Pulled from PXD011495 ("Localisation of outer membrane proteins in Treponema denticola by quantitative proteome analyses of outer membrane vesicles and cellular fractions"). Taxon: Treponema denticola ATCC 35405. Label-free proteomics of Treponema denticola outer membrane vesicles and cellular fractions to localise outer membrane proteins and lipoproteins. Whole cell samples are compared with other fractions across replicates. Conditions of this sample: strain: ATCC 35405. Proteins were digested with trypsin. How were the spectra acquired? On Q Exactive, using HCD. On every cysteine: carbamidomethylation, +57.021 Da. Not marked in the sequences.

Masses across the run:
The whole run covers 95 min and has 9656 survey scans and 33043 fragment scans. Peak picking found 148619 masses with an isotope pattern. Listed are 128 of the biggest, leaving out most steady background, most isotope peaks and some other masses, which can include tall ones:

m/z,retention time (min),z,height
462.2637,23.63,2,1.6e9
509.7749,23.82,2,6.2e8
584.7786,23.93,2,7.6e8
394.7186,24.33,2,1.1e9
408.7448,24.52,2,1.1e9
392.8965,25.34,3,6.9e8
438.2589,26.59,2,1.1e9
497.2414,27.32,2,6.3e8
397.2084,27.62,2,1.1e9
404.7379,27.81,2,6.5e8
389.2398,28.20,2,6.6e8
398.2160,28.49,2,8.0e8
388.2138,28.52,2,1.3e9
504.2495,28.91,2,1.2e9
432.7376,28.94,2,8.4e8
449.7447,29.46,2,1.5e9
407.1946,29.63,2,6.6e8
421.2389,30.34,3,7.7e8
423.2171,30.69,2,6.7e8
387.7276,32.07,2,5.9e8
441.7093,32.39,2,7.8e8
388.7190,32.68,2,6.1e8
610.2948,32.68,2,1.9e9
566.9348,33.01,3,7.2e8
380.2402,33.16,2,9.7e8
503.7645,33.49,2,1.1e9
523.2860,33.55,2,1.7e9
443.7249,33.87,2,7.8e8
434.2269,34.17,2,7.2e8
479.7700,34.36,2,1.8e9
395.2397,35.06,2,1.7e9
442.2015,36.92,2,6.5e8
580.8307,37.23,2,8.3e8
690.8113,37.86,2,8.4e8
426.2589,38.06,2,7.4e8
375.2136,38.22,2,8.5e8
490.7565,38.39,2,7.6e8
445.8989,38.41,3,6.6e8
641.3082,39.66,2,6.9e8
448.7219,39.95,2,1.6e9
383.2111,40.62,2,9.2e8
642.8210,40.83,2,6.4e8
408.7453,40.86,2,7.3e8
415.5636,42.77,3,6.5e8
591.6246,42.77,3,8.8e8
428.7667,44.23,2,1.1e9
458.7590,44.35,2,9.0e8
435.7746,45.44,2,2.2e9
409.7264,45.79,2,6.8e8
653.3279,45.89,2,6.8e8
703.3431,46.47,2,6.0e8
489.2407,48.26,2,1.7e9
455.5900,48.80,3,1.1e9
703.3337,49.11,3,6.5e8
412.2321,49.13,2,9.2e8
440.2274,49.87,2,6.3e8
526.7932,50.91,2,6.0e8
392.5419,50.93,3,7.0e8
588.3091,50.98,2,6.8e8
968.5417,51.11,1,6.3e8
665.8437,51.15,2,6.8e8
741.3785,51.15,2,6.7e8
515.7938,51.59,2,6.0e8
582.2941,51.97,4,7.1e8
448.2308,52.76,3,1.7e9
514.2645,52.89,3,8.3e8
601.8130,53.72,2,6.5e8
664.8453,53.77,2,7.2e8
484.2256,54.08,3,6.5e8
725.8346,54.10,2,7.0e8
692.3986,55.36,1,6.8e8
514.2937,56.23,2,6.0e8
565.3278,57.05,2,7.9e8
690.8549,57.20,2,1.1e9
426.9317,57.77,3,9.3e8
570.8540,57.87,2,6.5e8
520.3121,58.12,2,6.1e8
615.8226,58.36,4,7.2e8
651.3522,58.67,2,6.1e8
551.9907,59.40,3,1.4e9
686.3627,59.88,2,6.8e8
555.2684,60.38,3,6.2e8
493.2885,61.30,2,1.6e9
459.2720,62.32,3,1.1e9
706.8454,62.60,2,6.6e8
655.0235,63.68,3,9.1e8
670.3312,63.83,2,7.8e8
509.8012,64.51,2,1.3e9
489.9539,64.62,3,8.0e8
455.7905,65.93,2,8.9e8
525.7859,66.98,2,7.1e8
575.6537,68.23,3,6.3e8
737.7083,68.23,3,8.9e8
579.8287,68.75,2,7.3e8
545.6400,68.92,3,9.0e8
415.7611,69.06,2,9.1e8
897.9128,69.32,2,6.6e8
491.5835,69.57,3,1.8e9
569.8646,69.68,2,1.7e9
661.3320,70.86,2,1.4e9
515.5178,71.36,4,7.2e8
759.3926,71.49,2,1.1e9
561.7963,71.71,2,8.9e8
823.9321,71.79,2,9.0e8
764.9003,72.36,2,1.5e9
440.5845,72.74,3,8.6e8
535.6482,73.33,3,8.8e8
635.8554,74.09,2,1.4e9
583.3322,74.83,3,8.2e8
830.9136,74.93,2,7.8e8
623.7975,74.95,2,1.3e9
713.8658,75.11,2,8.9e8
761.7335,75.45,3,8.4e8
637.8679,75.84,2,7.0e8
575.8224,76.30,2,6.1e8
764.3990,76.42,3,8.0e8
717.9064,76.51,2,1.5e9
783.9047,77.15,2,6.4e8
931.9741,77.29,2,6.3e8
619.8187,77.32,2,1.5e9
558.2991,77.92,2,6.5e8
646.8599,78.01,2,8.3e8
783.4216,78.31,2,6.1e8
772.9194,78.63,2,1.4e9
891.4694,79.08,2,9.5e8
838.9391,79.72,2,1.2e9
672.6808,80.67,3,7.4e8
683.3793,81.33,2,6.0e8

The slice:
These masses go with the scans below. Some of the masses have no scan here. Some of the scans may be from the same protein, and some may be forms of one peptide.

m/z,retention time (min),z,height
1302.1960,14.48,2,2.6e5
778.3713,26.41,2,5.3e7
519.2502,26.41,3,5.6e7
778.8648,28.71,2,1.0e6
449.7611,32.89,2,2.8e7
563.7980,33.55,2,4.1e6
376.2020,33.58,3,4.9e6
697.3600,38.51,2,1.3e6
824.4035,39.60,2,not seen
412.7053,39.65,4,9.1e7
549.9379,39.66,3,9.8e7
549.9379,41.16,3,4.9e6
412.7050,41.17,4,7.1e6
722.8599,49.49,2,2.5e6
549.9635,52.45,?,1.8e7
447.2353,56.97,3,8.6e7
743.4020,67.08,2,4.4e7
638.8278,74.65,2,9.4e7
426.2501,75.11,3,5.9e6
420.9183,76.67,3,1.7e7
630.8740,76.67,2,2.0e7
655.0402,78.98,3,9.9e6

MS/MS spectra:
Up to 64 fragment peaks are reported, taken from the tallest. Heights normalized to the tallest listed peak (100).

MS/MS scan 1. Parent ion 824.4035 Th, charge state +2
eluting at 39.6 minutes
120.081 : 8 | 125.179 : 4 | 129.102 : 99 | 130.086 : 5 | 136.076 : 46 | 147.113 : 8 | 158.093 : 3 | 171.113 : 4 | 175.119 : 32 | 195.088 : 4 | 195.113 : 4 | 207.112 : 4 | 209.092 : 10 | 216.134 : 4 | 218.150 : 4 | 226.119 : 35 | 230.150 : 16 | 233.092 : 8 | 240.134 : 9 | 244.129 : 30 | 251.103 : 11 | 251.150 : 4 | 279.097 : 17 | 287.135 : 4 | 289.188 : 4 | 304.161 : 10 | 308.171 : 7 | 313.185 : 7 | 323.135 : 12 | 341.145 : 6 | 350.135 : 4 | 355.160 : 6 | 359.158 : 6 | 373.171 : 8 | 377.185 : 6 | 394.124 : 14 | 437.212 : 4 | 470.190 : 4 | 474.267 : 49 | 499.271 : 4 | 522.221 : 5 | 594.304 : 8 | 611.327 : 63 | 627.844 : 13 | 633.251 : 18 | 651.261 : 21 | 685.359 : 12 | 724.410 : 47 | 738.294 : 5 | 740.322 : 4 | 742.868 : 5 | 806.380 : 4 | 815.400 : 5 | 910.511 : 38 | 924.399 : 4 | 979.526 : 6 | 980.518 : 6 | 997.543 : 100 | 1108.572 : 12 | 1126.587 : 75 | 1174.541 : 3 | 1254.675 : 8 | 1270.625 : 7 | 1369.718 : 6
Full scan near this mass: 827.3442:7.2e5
Possible identities:
* YDDKESSVIHGIER - high
Protein: Small ribosomal subunit protein uS8 (rpsH, Q73PL8)
Ions assigned:
- 175.119: y1
- 304.161: y2
- 474.267: y4
- 611.327: y5
- 724.410: y6
- 910.511: y8
- 997.543: y9
- 499.271: y9 2+
- 1126.587: y10
- 1254.675: y11
- 627.844: y11 2+
- 1369.718: y12
- 685.359: y12 2+
- 742.868: y13 2+
- 279.097: b2
- 394.124: b3
- 522.221: b4
- 651.261: b5
- 738.294: b6
- 924.399: b8
- 1174.541: b10
- 158.093: y1-NH3
- 287.135: y2-NH3
- 594.304: y5-NH3
- 979.526: y9-H2O
- 980.518: y9-NH3
- 1108.572: y10-H2O
- 633.251: b5-H2O
- 251.103: a2
- 815.400: prec-H2O 2+
- 171.113: internal GI
- 195.088: internal HG
- 216.134: internal DK-CO
- 244.129: internal DK
- 251.150: internal IH
- 308.171: internal IHG
- 355.160: internal DKE-H2O
- 359.158: internal DDK
- 373.171: internal DKE
- 437.212: internal HGIE
- 136.076: Y immonium

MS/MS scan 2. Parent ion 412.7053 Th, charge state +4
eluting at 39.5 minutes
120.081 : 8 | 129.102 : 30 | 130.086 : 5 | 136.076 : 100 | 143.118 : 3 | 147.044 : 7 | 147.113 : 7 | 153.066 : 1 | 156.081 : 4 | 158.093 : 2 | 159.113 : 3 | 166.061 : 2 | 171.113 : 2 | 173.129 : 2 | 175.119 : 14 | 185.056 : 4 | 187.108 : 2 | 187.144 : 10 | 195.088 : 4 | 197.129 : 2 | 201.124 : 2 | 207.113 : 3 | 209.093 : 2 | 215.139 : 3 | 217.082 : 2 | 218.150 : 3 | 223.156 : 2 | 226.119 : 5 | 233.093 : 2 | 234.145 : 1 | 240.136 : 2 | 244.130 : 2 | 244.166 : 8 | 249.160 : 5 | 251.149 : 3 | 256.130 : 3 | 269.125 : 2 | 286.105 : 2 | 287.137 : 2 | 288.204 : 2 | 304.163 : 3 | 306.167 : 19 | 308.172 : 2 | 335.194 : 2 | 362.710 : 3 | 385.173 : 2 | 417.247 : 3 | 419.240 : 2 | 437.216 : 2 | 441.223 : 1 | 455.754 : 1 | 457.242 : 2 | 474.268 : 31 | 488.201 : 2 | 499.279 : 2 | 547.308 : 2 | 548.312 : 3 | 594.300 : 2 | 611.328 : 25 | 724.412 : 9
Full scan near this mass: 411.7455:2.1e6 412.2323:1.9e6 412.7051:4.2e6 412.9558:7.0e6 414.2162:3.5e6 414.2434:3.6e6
The same neutral mass as scan 1, in a different charge state and at about the same time. Shared peaks include that scan's y1, y2, y4, y5, y6 and y9 2+.
Possible identities:
* YDDKESSVIHGIER - high
Protein: Small ribosomal subunit protein uS8 (rpsH, Q73PL8)
Ions assigned:
- 175.119: y1
- 304.163: y2
- 417.247: y3
- 474.268: y4
- 611.328: y5
- 306.167: y5 2+
- 724.412: y6
- 362.710: y6 2+
- 499.279: y9 2+
- 457.242: y12 3+
- 158.093: y1-NH3
- 287.137: y2-NH3
- 594.300: y5-NH3
- 143.118: internal GI-CO
- 159.113: internal SV-CO
- 171.113: internal GI
- 187.108: internal SV
- 195.088: internal HG
- 217.082: internal ES
- 223.156: internal IH-CO
- 244.130: internal DK
- 251.149: internal IH
- 308.172: internal IHG
- 437.216: internal HGIE
- 488.201: internal DDKE
- 136.076: Y immonium

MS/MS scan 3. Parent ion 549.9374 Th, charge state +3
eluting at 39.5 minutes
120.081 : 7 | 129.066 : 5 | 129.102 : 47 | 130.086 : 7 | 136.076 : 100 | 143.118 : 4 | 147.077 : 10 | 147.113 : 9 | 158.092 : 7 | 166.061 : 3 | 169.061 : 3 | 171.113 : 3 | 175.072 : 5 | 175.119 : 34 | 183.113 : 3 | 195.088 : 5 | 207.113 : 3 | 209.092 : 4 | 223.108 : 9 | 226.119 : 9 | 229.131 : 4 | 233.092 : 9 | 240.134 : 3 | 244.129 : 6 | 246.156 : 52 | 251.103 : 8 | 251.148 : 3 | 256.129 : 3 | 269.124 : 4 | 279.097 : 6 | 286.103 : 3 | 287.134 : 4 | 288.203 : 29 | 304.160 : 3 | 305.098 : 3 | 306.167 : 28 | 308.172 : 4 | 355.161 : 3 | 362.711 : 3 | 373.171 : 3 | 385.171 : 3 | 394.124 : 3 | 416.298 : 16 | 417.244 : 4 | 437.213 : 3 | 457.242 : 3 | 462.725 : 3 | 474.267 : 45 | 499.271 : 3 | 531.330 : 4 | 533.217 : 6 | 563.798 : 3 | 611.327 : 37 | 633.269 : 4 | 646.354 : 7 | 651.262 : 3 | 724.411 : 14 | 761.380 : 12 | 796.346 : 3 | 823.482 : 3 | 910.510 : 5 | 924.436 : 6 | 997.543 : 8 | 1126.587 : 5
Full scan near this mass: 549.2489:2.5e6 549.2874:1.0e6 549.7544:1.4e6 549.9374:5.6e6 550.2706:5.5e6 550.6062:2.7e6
Same neutral mass as scan 2, in a different charge state and at about the same time. Recurring here: that scan's y2, y3, y4, y5, y5 2+, y6, y6 2+ and y9 2+.
Possible identities:
* YDDKESSVIHGIER - high
Protein: Small ribosomal subunit protein uS8 (rpsH, Q73PL8)
Ions assigned:
- 175.119: y1
- 304.160: y2
- 417.244: y3
- 474.267: y4
- 611.327: y5
- 306.167: y5 2+
- 724.411: y6
- 362.711: y6 2+
- 823.482: y7
- 910.510: y8
- 997.543: y9
- 499.271: y9 2+
- 1126.587: y10
- 563.798: y10 2+
- 279.097: b2
- 394.124: b3
- 651.262: b5
- 158.092: y1-NH3
- 287.134: y2-NH3
- 457.242: y4-NH3
- 251.103: a2
- 143.118: internal GI-CO
- 147.077: internal SS-CO
- 171.113: internal GI
- 175.072: internal SS
- 195.088: internal HG
- 244.129: internal DK
- 308.172: internal IHG
- 355.161: internal DKE-H2O
- 373.171: internal DKE
- 437.213: internal HGIE
- 136.076: Y immonium

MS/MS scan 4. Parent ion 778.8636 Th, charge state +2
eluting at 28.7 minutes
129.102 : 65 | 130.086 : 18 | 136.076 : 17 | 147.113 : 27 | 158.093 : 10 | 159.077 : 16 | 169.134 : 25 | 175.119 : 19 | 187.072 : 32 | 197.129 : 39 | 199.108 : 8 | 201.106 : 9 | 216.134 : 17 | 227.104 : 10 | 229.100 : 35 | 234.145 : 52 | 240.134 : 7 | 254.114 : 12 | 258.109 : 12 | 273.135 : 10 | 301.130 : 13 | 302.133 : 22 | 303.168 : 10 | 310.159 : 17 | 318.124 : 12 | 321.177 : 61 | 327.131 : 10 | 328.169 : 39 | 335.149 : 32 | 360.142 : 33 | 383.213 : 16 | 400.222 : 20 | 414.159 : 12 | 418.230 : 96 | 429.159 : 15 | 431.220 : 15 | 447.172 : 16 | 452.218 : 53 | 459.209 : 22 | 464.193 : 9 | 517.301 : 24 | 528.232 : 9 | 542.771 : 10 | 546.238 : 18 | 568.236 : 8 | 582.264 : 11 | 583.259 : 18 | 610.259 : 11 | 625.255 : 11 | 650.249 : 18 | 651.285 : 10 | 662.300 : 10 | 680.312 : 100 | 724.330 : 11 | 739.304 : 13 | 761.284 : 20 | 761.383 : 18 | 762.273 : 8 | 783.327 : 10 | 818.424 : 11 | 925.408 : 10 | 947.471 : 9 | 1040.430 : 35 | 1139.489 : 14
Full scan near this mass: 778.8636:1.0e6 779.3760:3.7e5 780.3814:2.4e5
Possible identities:
* N[Deamidated]AASAGHESVDVPSSK - high
Protein: Small ribosomal subunit protein uS8 (rpsH, Q73PL8)
Ions assigned:
- 147.113: y1
- 234.145: y2
- 321.177: y3
- 418.230: y4
- 517.301: y5
- 818.424: y8
- 947.471: y9
- 542.771: y10 2+
- 187.072: b2
- 258.109: b3
- 610.259: b7
- 739.304: b8
- 925.408: b10
- 1040.430: b11
- 1139.489: b12
- 662.300: b14 2+
- 129.102: y1-H2O
- 130.086: y1-NH3
- 216.134: y2-H2O
- 303.168: y3-H2O
- 400.222: y4-H2O
- 327.131: b4-H2O
- 159.077: a2
- 582.264: a7
- 302.133: internal SVD

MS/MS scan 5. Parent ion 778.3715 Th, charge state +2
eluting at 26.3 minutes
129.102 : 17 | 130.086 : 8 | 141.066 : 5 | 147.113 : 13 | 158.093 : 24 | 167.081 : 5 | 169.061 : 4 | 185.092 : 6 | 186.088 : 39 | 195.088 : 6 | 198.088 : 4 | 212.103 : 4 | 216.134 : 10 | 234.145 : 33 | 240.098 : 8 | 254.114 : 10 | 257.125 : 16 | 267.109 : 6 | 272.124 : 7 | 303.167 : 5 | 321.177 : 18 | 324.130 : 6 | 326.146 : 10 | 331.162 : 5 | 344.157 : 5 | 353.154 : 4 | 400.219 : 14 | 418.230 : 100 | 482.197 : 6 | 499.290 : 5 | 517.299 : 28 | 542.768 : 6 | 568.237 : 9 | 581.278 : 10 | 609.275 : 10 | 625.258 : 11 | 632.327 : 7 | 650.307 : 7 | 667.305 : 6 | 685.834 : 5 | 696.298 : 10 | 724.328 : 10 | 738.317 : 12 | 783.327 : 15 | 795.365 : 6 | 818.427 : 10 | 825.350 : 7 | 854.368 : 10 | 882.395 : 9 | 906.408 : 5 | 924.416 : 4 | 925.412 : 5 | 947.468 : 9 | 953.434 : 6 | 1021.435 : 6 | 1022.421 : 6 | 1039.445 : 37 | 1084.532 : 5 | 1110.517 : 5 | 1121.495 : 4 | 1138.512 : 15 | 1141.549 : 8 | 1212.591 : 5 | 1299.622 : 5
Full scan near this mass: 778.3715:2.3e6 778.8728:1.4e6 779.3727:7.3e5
Against scan 4, the neutral mass is about 0.98 Da lighter. Recurring here: scan 4's y1, y2, y3, y4, y5, y8, y9 and y10 2+. Moved by the same mass: that scan's b2 to 186.088, b3 to 257.125, b7 to 609.275, b8 to 738.317, b10 to 924.416.
Possible identities:
* NAASAGHESVDVPSSK - high
Protein: Small ribosomal subunit protein uS8 (rpsH, Q73PL8)
Ions assigned:
- 147.113: y1
- 234.145: y2
- 321.177: y3
- 418.230: y4
- 517.299: y5
- 632.327: y6
- 818.427: y8
- 947.468: y9
- 1084.532: y10
- 542.768: y10 2+
- 1141.549: y11
- 1212.591: y12
- 1299.622: y13
- 650.307: y13 2+
- 685.834: y14 2+
- 186.088: b2
- 257.125: b3
- 344.157: b4
- 609.275: b7
- 738.317: b8
- 825.350: b9
- 924.416: b10
- 1039.445: b11
- 1138.512: b12
- 129.102: y1-H2O
- 130.086: y1-NH3
- 216.134: y2-H2O
- 303.167: y3-H2O
- 400.219: y4-H2O
- 499.290: y5-H2O
- 169.061: b2-NH3
- 240.098: b3-NH3
- 326.146: b4-H2O
- 906.408: b10-H2O
- 1021.435: b11-H2O
- 1022.421: b11-NH3
- 1121.495: b12-NH3
- 158.093: a2
- 581.278: a7
- 1110.517: a12
- 167.081: internal PS-H2O
- 185.092: internal PS
- 195.088: internal GH
- 254.114: internal PSS-H2O
- 267.109: internal HE
- 272.124: internal PSS
- 324.130: internal GHE
- 353.154: internal SAGH

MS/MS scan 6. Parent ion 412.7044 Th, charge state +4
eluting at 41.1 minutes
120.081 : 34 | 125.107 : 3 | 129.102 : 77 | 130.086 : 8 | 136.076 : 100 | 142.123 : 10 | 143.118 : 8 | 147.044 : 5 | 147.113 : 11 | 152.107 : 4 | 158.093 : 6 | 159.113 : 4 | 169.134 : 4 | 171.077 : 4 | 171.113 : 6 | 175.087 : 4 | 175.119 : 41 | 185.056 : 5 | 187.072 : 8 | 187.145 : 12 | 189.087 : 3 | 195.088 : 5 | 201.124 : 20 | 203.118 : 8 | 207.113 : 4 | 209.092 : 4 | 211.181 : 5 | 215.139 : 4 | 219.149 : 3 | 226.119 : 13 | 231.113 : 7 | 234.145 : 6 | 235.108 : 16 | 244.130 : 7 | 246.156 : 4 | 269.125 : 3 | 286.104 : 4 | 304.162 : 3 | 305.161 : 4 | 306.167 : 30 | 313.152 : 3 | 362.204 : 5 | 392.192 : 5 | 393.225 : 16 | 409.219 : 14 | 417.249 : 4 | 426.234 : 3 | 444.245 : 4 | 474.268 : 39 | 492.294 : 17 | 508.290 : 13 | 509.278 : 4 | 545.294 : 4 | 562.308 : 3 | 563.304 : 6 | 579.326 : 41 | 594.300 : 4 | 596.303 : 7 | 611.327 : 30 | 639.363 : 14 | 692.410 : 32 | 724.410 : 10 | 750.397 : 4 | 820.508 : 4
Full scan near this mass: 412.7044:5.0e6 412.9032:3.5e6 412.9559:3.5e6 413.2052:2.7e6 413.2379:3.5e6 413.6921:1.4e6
Same neutral mass as scan 3, at another charge, but 2 min later. The peaks in common include that scan's y1, y2, y3, y4, y5, y5 2+ and y6.
Possible identities:
* YDDKESSVIHGIER - fairly high
Protein: Small ribosomal subunit protein uS8 (rpsH, Q73PL8)
Ions assigned:
- 175.119: y1
- 304.162: y2
- 417.249: y3
- 474.268: y4
- 611.327: y5
- 306.167: y5 2+
- 724.410: y6
- 158.093: y1-NH3
- 594.300: y5-NH3
- 136.076: Y immonium

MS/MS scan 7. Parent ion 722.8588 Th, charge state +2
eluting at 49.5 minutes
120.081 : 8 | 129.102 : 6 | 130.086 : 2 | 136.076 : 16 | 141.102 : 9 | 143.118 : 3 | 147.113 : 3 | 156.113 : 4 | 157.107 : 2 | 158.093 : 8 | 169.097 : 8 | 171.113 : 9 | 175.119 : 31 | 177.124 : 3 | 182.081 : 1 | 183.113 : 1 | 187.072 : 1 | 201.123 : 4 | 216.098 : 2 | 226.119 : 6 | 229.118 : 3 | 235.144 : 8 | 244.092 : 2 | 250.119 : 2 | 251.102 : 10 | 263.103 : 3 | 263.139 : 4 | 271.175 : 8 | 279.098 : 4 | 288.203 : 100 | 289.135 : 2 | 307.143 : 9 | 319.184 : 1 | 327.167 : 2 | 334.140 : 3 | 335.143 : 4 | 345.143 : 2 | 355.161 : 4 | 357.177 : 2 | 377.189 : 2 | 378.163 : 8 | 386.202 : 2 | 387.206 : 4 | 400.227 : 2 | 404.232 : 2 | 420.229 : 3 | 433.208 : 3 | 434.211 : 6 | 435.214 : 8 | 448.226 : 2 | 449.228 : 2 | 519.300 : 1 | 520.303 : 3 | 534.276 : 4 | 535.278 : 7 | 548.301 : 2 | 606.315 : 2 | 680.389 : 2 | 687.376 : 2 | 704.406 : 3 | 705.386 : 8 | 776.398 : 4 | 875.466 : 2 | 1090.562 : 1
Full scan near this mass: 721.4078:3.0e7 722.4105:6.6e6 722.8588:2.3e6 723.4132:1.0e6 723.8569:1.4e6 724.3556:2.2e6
Possible identities:
* [Delta:H(2)C(2)]-AAGESQVGGELICK - low
Protein: Small ribosomal subunit protein uS8 (rpsH, Q73PL8), if the peptide is right
Ions assigned:
- 147.113: y1
- 307.143: y2
- 420.229: y3
- 776.398: y7
- 875.466: y8
- 1090.562: y10
- 169.097: b2
- 226.119: b3
- 355.161: b4
- 129.102: y1-H2O
- 130.086: y1-NH3
- 289.135: y2-H2O
- 141.102: a2
- 327.167: a4

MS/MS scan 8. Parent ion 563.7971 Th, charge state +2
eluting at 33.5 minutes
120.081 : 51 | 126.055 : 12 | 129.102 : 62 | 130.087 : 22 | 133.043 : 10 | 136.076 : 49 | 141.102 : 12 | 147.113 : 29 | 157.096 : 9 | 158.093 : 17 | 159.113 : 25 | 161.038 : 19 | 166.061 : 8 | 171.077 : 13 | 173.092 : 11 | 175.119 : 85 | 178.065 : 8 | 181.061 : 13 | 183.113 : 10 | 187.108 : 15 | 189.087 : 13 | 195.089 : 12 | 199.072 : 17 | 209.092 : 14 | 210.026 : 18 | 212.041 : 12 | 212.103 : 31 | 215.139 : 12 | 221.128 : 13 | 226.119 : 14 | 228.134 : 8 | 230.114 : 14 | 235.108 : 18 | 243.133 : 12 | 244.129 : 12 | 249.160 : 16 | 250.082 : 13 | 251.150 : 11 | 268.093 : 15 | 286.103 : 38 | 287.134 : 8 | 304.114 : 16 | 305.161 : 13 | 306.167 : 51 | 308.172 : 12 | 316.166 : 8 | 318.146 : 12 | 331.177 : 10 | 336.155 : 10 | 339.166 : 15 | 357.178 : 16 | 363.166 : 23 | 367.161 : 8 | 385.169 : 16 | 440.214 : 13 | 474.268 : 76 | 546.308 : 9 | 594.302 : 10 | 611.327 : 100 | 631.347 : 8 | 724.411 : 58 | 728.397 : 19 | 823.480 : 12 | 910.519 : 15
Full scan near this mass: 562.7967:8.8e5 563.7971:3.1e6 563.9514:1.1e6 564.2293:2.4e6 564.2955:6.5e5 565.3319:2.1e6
Relative to scan 6, this peptide measures about 521.21 Da lighter. The peaks in common include scan 6's y1, y4, y5, y5 2+ and y6.
Possible identities:
* ESSVIHGIER - high
Protein: Small ribosomal subunit protein uS8 (rpsH, Q73PL8)
Ions assigned:
- 175.119: y1
- 474.268: y4
- 611.327: y5
- 306.167: y5 2+
- 724.411: y6
- 823.480: y7
- 910.519: y8
- 304.114: b3
- 158.093: y1-NH3
- 287.134: y2-NH3
- 594.302: y5-NH3
- 199.072: b2-H2O
- 286.103: b3-H2O
- 385.169: b4-H2O
- 189.087: a2
- 308.172: internal IHG

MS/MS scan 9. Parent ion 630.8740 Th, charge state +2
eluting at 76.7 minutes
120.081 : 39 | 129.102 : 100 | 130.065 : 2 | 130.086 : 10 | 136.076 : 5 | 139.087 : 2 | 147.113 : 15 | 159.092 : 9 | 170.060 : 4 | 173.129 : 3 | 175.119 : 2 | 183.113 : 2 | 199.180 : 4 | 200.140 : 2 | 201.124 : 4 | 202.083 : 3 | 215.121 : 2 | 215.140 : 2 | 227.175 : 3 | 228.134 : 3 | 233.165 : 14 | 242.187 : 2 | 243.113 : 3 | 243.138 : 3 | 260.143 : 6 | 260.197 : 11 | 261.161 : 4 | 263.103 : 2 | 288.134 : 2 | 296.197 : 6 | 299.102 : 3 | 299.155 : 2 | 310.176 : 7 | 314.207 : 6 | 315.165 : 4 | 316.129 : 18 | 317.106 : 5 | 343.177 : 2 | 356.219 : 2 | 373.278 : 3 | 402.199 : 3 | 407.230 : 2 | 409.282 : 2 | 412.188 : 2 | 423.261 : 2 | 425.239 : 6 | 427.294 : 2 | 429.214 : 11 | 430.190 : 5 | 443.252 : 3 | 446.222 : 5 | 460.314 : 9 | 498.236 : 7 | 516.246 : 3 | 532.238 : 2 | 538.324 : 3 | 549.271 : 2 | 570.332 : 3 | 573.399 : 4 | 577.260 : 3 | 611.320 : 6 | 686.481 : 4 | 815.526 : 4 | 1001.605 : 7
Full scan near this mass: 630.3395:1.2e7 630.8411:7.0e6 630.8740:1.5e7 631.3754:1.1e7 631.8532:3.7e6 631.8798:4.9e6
Possible identities:
* MKWEIISILK - high
Protein: Small ribosomal subunit protein uS8 (rpsH, Q73PL8)
Ions assigned:
- 147.113: y1
- 260.197: y2
- 373.278: y3
- 460.314: y4
- 573.399: y5
- 686.481: y6
- 815.526: y7
- 1001.605: y8
- 260.143: b2
- 446.222: b3
- 129.102: y1-H2O
- 130.086: y1-NH3
- 242.187: y2-H2O
- 296.197: internal IIS-H2O
- 314.207: internal IIS
- 356.219: internal EII
- 427.294: internal IISI
- 429.214: internal WEI
- 443.252: internal EIIS
- 159.092: W immonium

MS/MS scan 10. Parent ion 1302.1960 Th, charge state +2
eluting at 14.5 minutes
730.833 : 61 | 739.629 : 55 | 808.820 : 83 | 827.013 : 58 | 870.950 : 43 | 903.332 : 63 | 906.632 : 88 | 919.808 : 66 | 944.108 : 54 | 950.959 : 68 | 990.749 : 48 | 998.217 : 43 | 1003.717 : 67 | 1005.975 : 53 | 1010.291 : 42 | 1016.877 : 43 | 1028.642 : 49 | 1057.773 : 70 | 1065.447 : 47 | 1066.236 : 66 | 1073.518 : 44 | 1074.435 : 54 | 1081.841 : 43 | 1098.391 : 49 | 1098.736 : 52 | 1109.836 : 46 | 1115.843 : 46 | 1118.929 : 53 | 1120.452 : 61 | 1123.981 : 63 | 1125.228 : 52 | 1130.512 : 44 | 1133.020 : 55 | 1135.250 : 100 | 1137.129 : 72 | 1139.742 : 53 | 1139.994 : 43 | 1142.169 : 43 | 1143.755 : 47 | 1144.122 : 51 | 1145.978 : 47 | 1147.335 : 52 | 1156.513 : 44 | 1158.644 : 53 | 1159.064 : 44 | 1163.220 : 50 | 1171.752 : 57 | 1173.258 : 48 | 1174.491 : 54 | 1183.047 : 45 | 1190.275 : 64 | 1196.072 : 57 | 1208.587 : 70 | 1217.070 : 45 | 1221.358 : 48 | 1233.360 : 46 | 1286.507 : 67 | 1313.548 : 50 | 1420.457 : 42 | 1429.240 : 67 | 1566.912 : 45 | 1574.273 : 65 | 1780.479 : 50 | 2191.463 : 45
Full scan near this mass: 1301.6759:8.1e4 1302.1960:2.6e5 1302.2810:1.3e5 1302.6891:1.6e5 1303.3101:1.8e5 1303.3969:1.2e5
Possible identities: unidentified

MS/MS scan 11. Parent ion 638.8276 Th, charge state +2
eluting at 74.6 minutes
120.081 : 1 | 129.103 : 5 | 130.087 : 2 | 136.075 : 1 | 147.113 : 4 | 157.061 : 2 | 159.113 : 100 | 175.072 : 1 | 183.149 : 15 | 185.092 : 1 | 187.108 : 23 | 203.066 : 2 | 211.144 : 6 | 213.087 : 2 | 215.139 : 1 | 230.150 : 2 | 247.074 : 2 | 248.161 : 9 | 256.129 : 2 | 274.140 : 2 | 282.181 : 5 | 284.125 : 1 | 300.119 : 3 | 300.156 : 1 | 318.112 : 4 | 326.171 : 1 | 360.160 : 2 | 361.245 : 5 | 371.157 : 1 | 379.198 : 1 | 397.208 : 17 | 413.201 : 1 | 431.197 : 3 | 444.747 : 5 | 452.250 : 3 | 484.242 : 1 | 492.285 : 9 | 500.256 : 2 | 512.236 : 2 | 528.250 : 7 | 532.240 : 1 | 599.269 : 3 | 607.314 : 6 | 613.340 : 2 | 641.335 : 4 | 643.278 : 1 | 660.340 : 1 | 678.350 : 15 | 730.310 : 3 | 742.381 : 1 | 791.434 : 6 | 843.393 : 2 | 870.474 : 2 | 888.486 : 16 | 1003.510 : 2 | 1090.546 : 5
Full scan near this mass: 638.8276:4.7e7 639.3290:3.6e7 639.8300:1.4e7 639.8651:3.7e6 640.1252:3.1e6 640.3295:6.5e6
Possible identities:
* SVSDPIADMLTK - high
Protein: Small ribosomal subunit protein uS8 (rpsH, Q73PL8)
Ions assigned:
- 147.113: y1
- 248.161: y2
- 361.245: y3
- 492.285: y4
- 607.314: y5
- 678.350: y6
- 791.434: y7
- 888.486: y8
- 444.747: y8 2+
- 1003.510: y9
- 1090.546: y10
- 187.108: b2
- 274.140: b3
- 129.103: y1-H2O
- 130.087: y1-NH3
- 230.150: y2-H2O
- 660.340: y6-H2O
- 870.474: y8-H2O
- 256.129: b3-H2O
- 371.157: b4-H2O
- 159.113: a2
- 175.072: internal SD-CO
- 183.149: internal PI-CO
- 185.092: internal DP-CO
- 203.066: internal SD
- 211.144: internal PI
- 213.087: internal DP
- 215.139: internal LT
- 247.074: internal DM
- 282.181: internal PIA
- 300.119: internal SDP
- 300.156: internal IAD
- 318.112: internal ADM
- 326.171: internal DPI
- 360.160: internal DML
- 397.208: internal DPIA
- 413.201: internal SDPI
- 431.197: internal IADM
- 528.250: internal PIADM
- 641.335: internal PIADML

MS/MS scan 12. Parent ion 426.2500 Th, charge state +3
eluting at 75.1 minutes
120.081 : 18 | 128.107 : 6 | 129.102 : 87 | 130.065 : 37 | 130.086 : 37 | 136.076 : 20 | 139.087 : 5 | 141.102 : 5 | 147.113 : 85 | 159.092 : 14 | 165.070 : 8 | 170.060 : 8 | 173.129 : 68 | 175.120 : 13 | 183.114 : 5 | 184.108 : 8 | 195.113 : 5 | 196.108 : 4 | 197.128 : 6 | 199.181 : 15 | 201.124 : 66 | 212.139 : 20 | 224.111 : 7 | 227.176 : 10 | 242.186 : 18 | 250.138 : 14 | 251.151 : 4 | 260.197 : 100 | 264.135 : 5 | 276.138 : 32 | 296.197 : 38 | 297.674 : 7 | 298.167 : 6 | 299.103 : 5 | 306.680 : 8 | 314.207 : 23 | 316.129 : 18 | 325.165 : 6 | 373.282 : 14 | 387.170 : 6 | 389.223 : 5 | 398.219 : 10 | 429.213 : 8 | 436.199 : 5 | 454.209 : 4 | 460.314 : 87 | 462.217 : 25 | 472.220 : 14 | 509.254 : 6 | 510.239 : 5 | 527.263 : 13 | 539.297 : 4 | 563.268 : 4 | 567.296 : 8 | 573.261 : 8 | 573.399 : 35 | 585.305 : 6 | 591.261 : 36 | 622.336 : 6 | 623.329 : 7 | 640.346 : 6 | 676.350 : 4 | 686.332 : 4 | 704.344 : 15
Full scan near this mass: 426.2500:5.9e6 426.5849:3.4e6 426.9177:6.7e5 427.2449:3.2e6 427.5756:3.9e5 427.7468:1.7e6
Compared with scan 9, the neutral mass is about 15.99 Da heavier. The peaks in common include scan 9's y1, y2, y3, y4 and y5. Moved by the same mass: that scan's b2 to 276.138, b3 to 462.217.
Possible identities:
* M[Oxidation]KWEIISILK - high
Protein: Small ribosomal subunit protein uS8 (rpsH, Q73PL8)
Ions assigned:
- 147.113: y1
- 260.197: y2
- 373.282: y3
- 460.314: y4
- 573.399: y5
- 276.138: b2
- 462.217: b3
- 591.261: b4
- 704.344: b5
- 129.102: y1-H2O
- 130.086: y1-NH3
- 242.186: y2-H2O
- 212.139: b2-CH4SO
- 398.219: b3-CH4SO
- 527.263: b4-CH4SO
- 640.346: b5-CH4SO
- 686.332: b5-H2O
- 563.268: a4
- 676.350: a5
- 173.129: internal IS-CO
- 183.114: internal IS-H2O
- 199.181: internal II-CO
- 201.124: internal IS
- 227.176: internal II
- 296.197: internal IIS-H2O
- 314.207: internal IIS
- 316.129: internal WE
- 429.213: internal WEI
- 159.092: W immonium

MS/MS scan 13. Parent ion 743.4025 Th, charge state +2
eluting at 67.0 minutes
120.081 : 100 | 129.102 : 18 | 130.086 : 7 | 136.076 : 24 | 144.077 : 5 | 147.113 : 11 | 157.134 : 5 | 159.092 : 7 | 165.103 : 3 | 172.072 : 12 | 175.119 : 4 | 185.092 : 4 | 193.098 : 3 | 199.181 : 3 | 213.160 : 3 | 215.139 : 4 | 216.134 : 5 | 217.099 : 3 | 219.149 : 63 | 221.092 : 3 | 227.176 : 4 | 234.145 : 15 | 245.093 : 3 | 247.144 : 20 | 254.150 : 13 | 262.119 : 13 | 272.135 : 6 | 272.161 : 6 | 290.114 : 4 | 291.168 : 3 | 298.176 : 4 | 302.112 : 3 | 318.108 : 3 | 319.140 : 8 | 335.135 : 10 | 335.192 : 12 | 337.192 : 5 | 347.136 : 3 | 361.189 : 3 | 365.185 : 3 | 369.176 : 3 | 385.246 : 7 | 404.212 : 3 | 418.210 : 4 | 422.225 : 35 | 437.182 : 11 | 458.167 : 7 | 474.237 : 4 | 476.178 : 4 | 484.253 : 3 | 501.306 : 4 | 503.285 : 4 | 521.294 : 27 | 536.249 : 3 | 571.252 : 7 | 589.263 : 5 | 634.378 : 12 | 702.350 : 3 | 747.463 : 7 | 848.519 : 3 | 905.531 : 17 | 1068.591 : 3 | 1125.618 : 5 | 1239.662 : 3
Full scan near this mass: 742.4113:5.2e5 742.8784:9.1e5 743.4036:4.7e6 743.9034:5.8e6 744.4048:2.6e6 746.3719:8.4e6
Possible identities:
* VFNGYGTLIVSTSK - high
Protein: Small ribosomal subunit protein uS8 (rpsH, Q73PL8)
Ions assigned:
- 147.113: y1
- 234.145: y2
- 335.192: y3
- 422.225: y4
- 521.294: y5
- 634.378: y6
- 747.463: y7
- 905.531: y9
- 1068.591: y10
- 1125.618: y11
- 1239.662: y12
- 247.144: b2
- 361.189: b3
- 418.210: b4
- 129.102: y1-H2O
- 130.086: y1-NH3
- 216.134: y2-H2O
- 404.212: y4-H2O
- 503.285: y5-H2O
- 219.149: a2
- 144.077: internal NG-CO
- 172.072: internal NG
- 193.098: internal GY-CO
- 199.181: internal LI-CO
- 213.160: internal IV
- 215.139: internal TL
- 221.092: internal GY
- 227.176: internal LI
- 254.150: internal GTL-H2O
- 262.119: internal FN
- 272.161: internal GTL
- 319.140: internal FNG
- 335.135: internal NGY
- 385.246: internal GTLI
- 120.081: F immonium
- 136.076: Y immonium

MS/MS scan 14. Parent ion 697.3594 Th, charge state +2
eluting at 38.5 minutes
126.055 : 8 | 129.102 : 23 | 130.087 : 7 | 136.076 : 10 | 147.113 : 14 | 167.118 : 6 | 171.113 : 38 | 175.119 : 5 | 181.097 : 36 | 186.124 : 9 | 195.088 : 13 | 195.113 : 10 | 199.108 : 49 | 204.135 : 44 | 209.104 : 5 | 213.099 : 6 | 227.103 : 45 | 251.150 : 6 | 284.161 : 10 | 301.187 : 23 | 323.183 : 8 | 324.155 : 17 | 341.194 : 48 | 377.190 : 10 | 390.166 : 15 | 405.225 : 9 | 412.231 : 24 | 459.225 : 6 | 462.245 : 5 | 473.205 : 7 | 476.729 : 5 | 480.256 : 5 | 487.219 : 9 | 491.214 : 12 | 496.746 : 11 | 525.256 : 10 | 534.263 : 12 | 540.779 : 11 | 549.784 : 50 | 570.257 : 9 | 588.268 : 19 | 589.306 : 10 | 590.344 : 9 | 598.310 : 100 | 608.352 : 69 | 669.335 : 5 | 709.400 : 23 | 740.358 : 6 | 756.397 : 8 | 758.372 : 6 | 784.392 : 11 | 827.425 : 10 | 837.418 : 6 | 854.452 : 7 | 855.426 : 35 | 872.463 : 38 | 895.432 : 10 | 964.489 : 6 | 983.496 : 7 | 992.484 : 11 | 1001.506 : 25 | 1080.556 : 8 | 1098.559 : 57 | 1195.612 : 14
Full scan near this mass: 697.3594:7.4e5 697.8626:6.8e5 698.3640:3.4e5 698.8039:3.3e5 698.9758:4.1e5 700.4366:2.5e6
Possible identities: unknown

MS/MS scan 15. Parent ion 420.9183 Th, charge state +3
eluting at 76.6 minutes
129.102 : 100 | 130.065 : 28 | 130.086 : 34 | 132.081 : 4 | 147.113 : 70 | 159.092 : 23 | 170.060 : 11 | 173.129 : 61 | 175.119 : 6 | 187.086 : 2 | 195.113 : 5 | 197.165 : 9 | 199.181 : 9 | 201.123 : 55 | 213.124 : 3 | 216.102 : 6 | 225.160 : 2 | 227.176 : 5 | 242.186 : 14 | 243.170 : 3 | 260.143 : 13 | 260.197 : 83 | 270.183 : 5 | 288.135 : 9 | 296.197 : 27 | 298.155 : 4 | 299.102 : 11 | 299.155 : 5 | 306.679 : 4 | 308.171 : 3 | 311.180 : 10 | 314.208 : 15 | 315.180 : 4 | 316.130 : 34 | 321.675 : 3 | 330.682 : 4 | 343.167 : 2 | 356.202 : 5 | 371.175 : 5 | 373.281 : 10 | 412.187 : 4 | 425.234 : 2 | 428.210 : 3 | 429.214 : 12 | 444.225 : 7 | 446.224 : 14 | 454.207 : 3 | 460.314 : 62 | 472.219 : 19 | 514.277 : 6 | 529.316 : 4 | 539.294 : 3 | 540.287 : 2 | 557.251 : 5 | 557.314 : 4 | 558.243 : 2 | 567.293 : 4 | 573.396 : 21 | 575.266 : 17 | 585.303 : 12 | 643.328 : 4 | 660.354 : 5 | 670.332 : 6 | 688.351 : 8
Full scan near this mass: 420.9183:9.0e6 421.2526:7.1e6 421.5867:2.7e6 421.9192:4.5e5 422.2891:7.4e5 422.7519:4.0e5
Same neutral mass as scan 9, at another charge and at about the same time. Recurring here: scan 9's b2, b3, y1, y2, y3, y4 and y5.
Possible identities:
* MKWEIISILK - high
Protein: Small ribosomal subunit protein uS8 (rpsH, Q73PL8)
Ions assigned:
- 147.113: y1
- 260.197: y2
- 373.281: y3
- 460.314: y4
- 573.396: y5
- 260.143: b2
- 446.224: b3
- 575.266: b4
- 288.135: b4 2+
- 688.351: b5
- 129.102: y1-H2O
- 130.086: y1-NH3
- 242.186: y2-H2O
- 243.170: y2-NH3
- 428.210: b3-H2O
- 557.251: b4-H2O
- 558.243: b4-NH3
- 660.354: a5
- 173.129: internal IS-CO
- 199.181: internal II-CO
- 201.123: internal IS
- 227.176: internal II
- 296.197: internal IIS-H2O
- 314.208: internal IIS
- 315.180: internal KW
- 316.130: internal WE
- 429.214: internal WEI
- 444.225: internal KWE
- 159.092: W immonium

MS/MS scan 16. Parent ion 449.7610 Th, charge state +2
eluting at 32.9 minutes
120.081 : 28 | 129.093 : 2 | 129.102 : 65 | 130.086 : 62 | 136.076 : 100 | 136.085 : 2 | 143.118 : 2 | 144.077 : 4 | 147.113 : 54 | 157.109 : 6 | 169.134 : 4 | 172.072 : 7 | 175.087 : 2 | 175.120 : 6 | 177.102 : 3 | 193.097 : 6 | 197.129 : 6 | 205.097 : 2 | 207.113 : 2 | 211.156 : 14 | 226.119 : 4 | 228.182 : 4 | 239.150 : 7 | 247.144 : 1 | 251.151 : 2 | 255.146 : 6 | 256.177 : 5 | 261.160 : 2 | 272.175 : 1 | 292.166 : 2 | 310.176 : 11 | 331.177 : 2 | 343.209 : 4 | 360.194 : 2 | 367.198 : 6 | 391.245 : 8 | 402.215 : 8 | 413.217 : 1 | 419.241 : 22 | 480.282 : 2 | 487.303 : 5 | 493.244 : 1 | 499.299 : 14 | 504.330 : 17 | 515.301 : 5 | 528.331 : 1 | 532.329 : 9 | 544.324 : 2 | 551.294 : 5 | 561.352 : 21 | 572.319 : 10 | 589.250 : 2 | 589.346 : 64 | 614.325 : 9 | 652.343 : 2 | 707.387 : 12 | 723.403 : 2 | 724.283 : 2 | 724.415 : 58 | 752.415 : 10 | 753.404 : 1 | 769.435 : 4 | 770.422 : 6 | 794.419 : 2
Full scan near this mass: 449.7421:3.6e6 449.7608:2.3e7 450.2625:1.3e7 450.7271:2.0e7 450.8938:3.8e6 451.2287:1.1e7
Possible identities:
* RVYLGYK - high
Protein: Small ribosomal subunit protein uS8 (rpsH, Q73PL8)
Ions assigned:
- 147.113: y1
- 310.176: y2
- 367.198: y3
- 480.282: y4
- 256.177: b2
- 419.241: b3
- 532.329: b4
- 589.346: b5
- 752.415: b6
- 129.102: y1-H2O
- 130.086: y1-NH3
- 292.166: y2-H2O
- 239.150: b2-NH3
- 402.215: b3-NH3
- 515.301: b4-NH3
- 572.319: b5-NH3
- 228.182: a2
- 391.245: a3
- 504.330: a4
- 561.352: a5
- 724.415: a6
- 136.076: Y immonium

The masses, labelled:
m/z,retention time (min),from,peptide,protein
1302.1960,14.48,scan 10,no label,-
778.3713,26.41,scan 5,NAASAGHESVDVPSSK,rpsH
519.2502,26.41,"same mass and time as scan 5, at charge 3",NAASAGHESVDVPSSK,rpsH
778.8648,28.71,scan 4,N[Deamidated]AASAGHESVDVPSSK,rpsH
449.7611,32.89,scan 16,RVYLGYK,rpsH
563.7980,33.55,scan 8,ESSVIHGIER,rpsH
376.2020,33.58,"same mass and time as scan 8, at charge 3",ESSVIHGIER,rpsH
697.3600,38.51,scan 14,no label,-
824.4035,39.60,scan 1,YDDKESSVIHGIER,rpsH
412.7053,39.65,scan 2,YDDKESSVIHGIER,rpsH
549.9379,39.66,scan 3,YDDKESSVIHGIER,rpsH
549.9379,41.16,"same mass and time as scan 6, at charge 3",YDDKESSVIHGIER,rpsH
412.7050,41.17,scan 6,YDDKESSVIHGIER,rpsH
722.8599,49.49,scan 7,[Delta:H(2)C(2)]-AAGESQVGGELICK (only a guess),"rpsH, if the peptide is right"
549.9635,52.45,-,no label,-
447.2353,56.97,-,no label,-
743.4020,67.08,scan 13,VFNGYGTLIVSTSK,rpsH
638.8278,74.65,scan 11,SVSDPIADMLTK,rpsH
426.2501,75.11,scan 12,M[Oxidation]KWEIISILK,rpsH
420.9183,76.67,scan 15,MKWEIISILK,rpsH
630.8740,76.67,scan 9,MKWEIISILK,rpsH
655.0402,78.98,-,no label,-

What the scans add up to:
- Scans 1, 2, 3, 4, 5, 6, 8, 9, 11, 12, 13, 15 and 16: 7 peptides of Small ribosomal subunit protein uS8 (rpsH, Q73PL8). These scans cover residues 2-13, 16-41, 66-79, 86-92 and 97-110 of its 132 residues. Scan 7 may belong here too.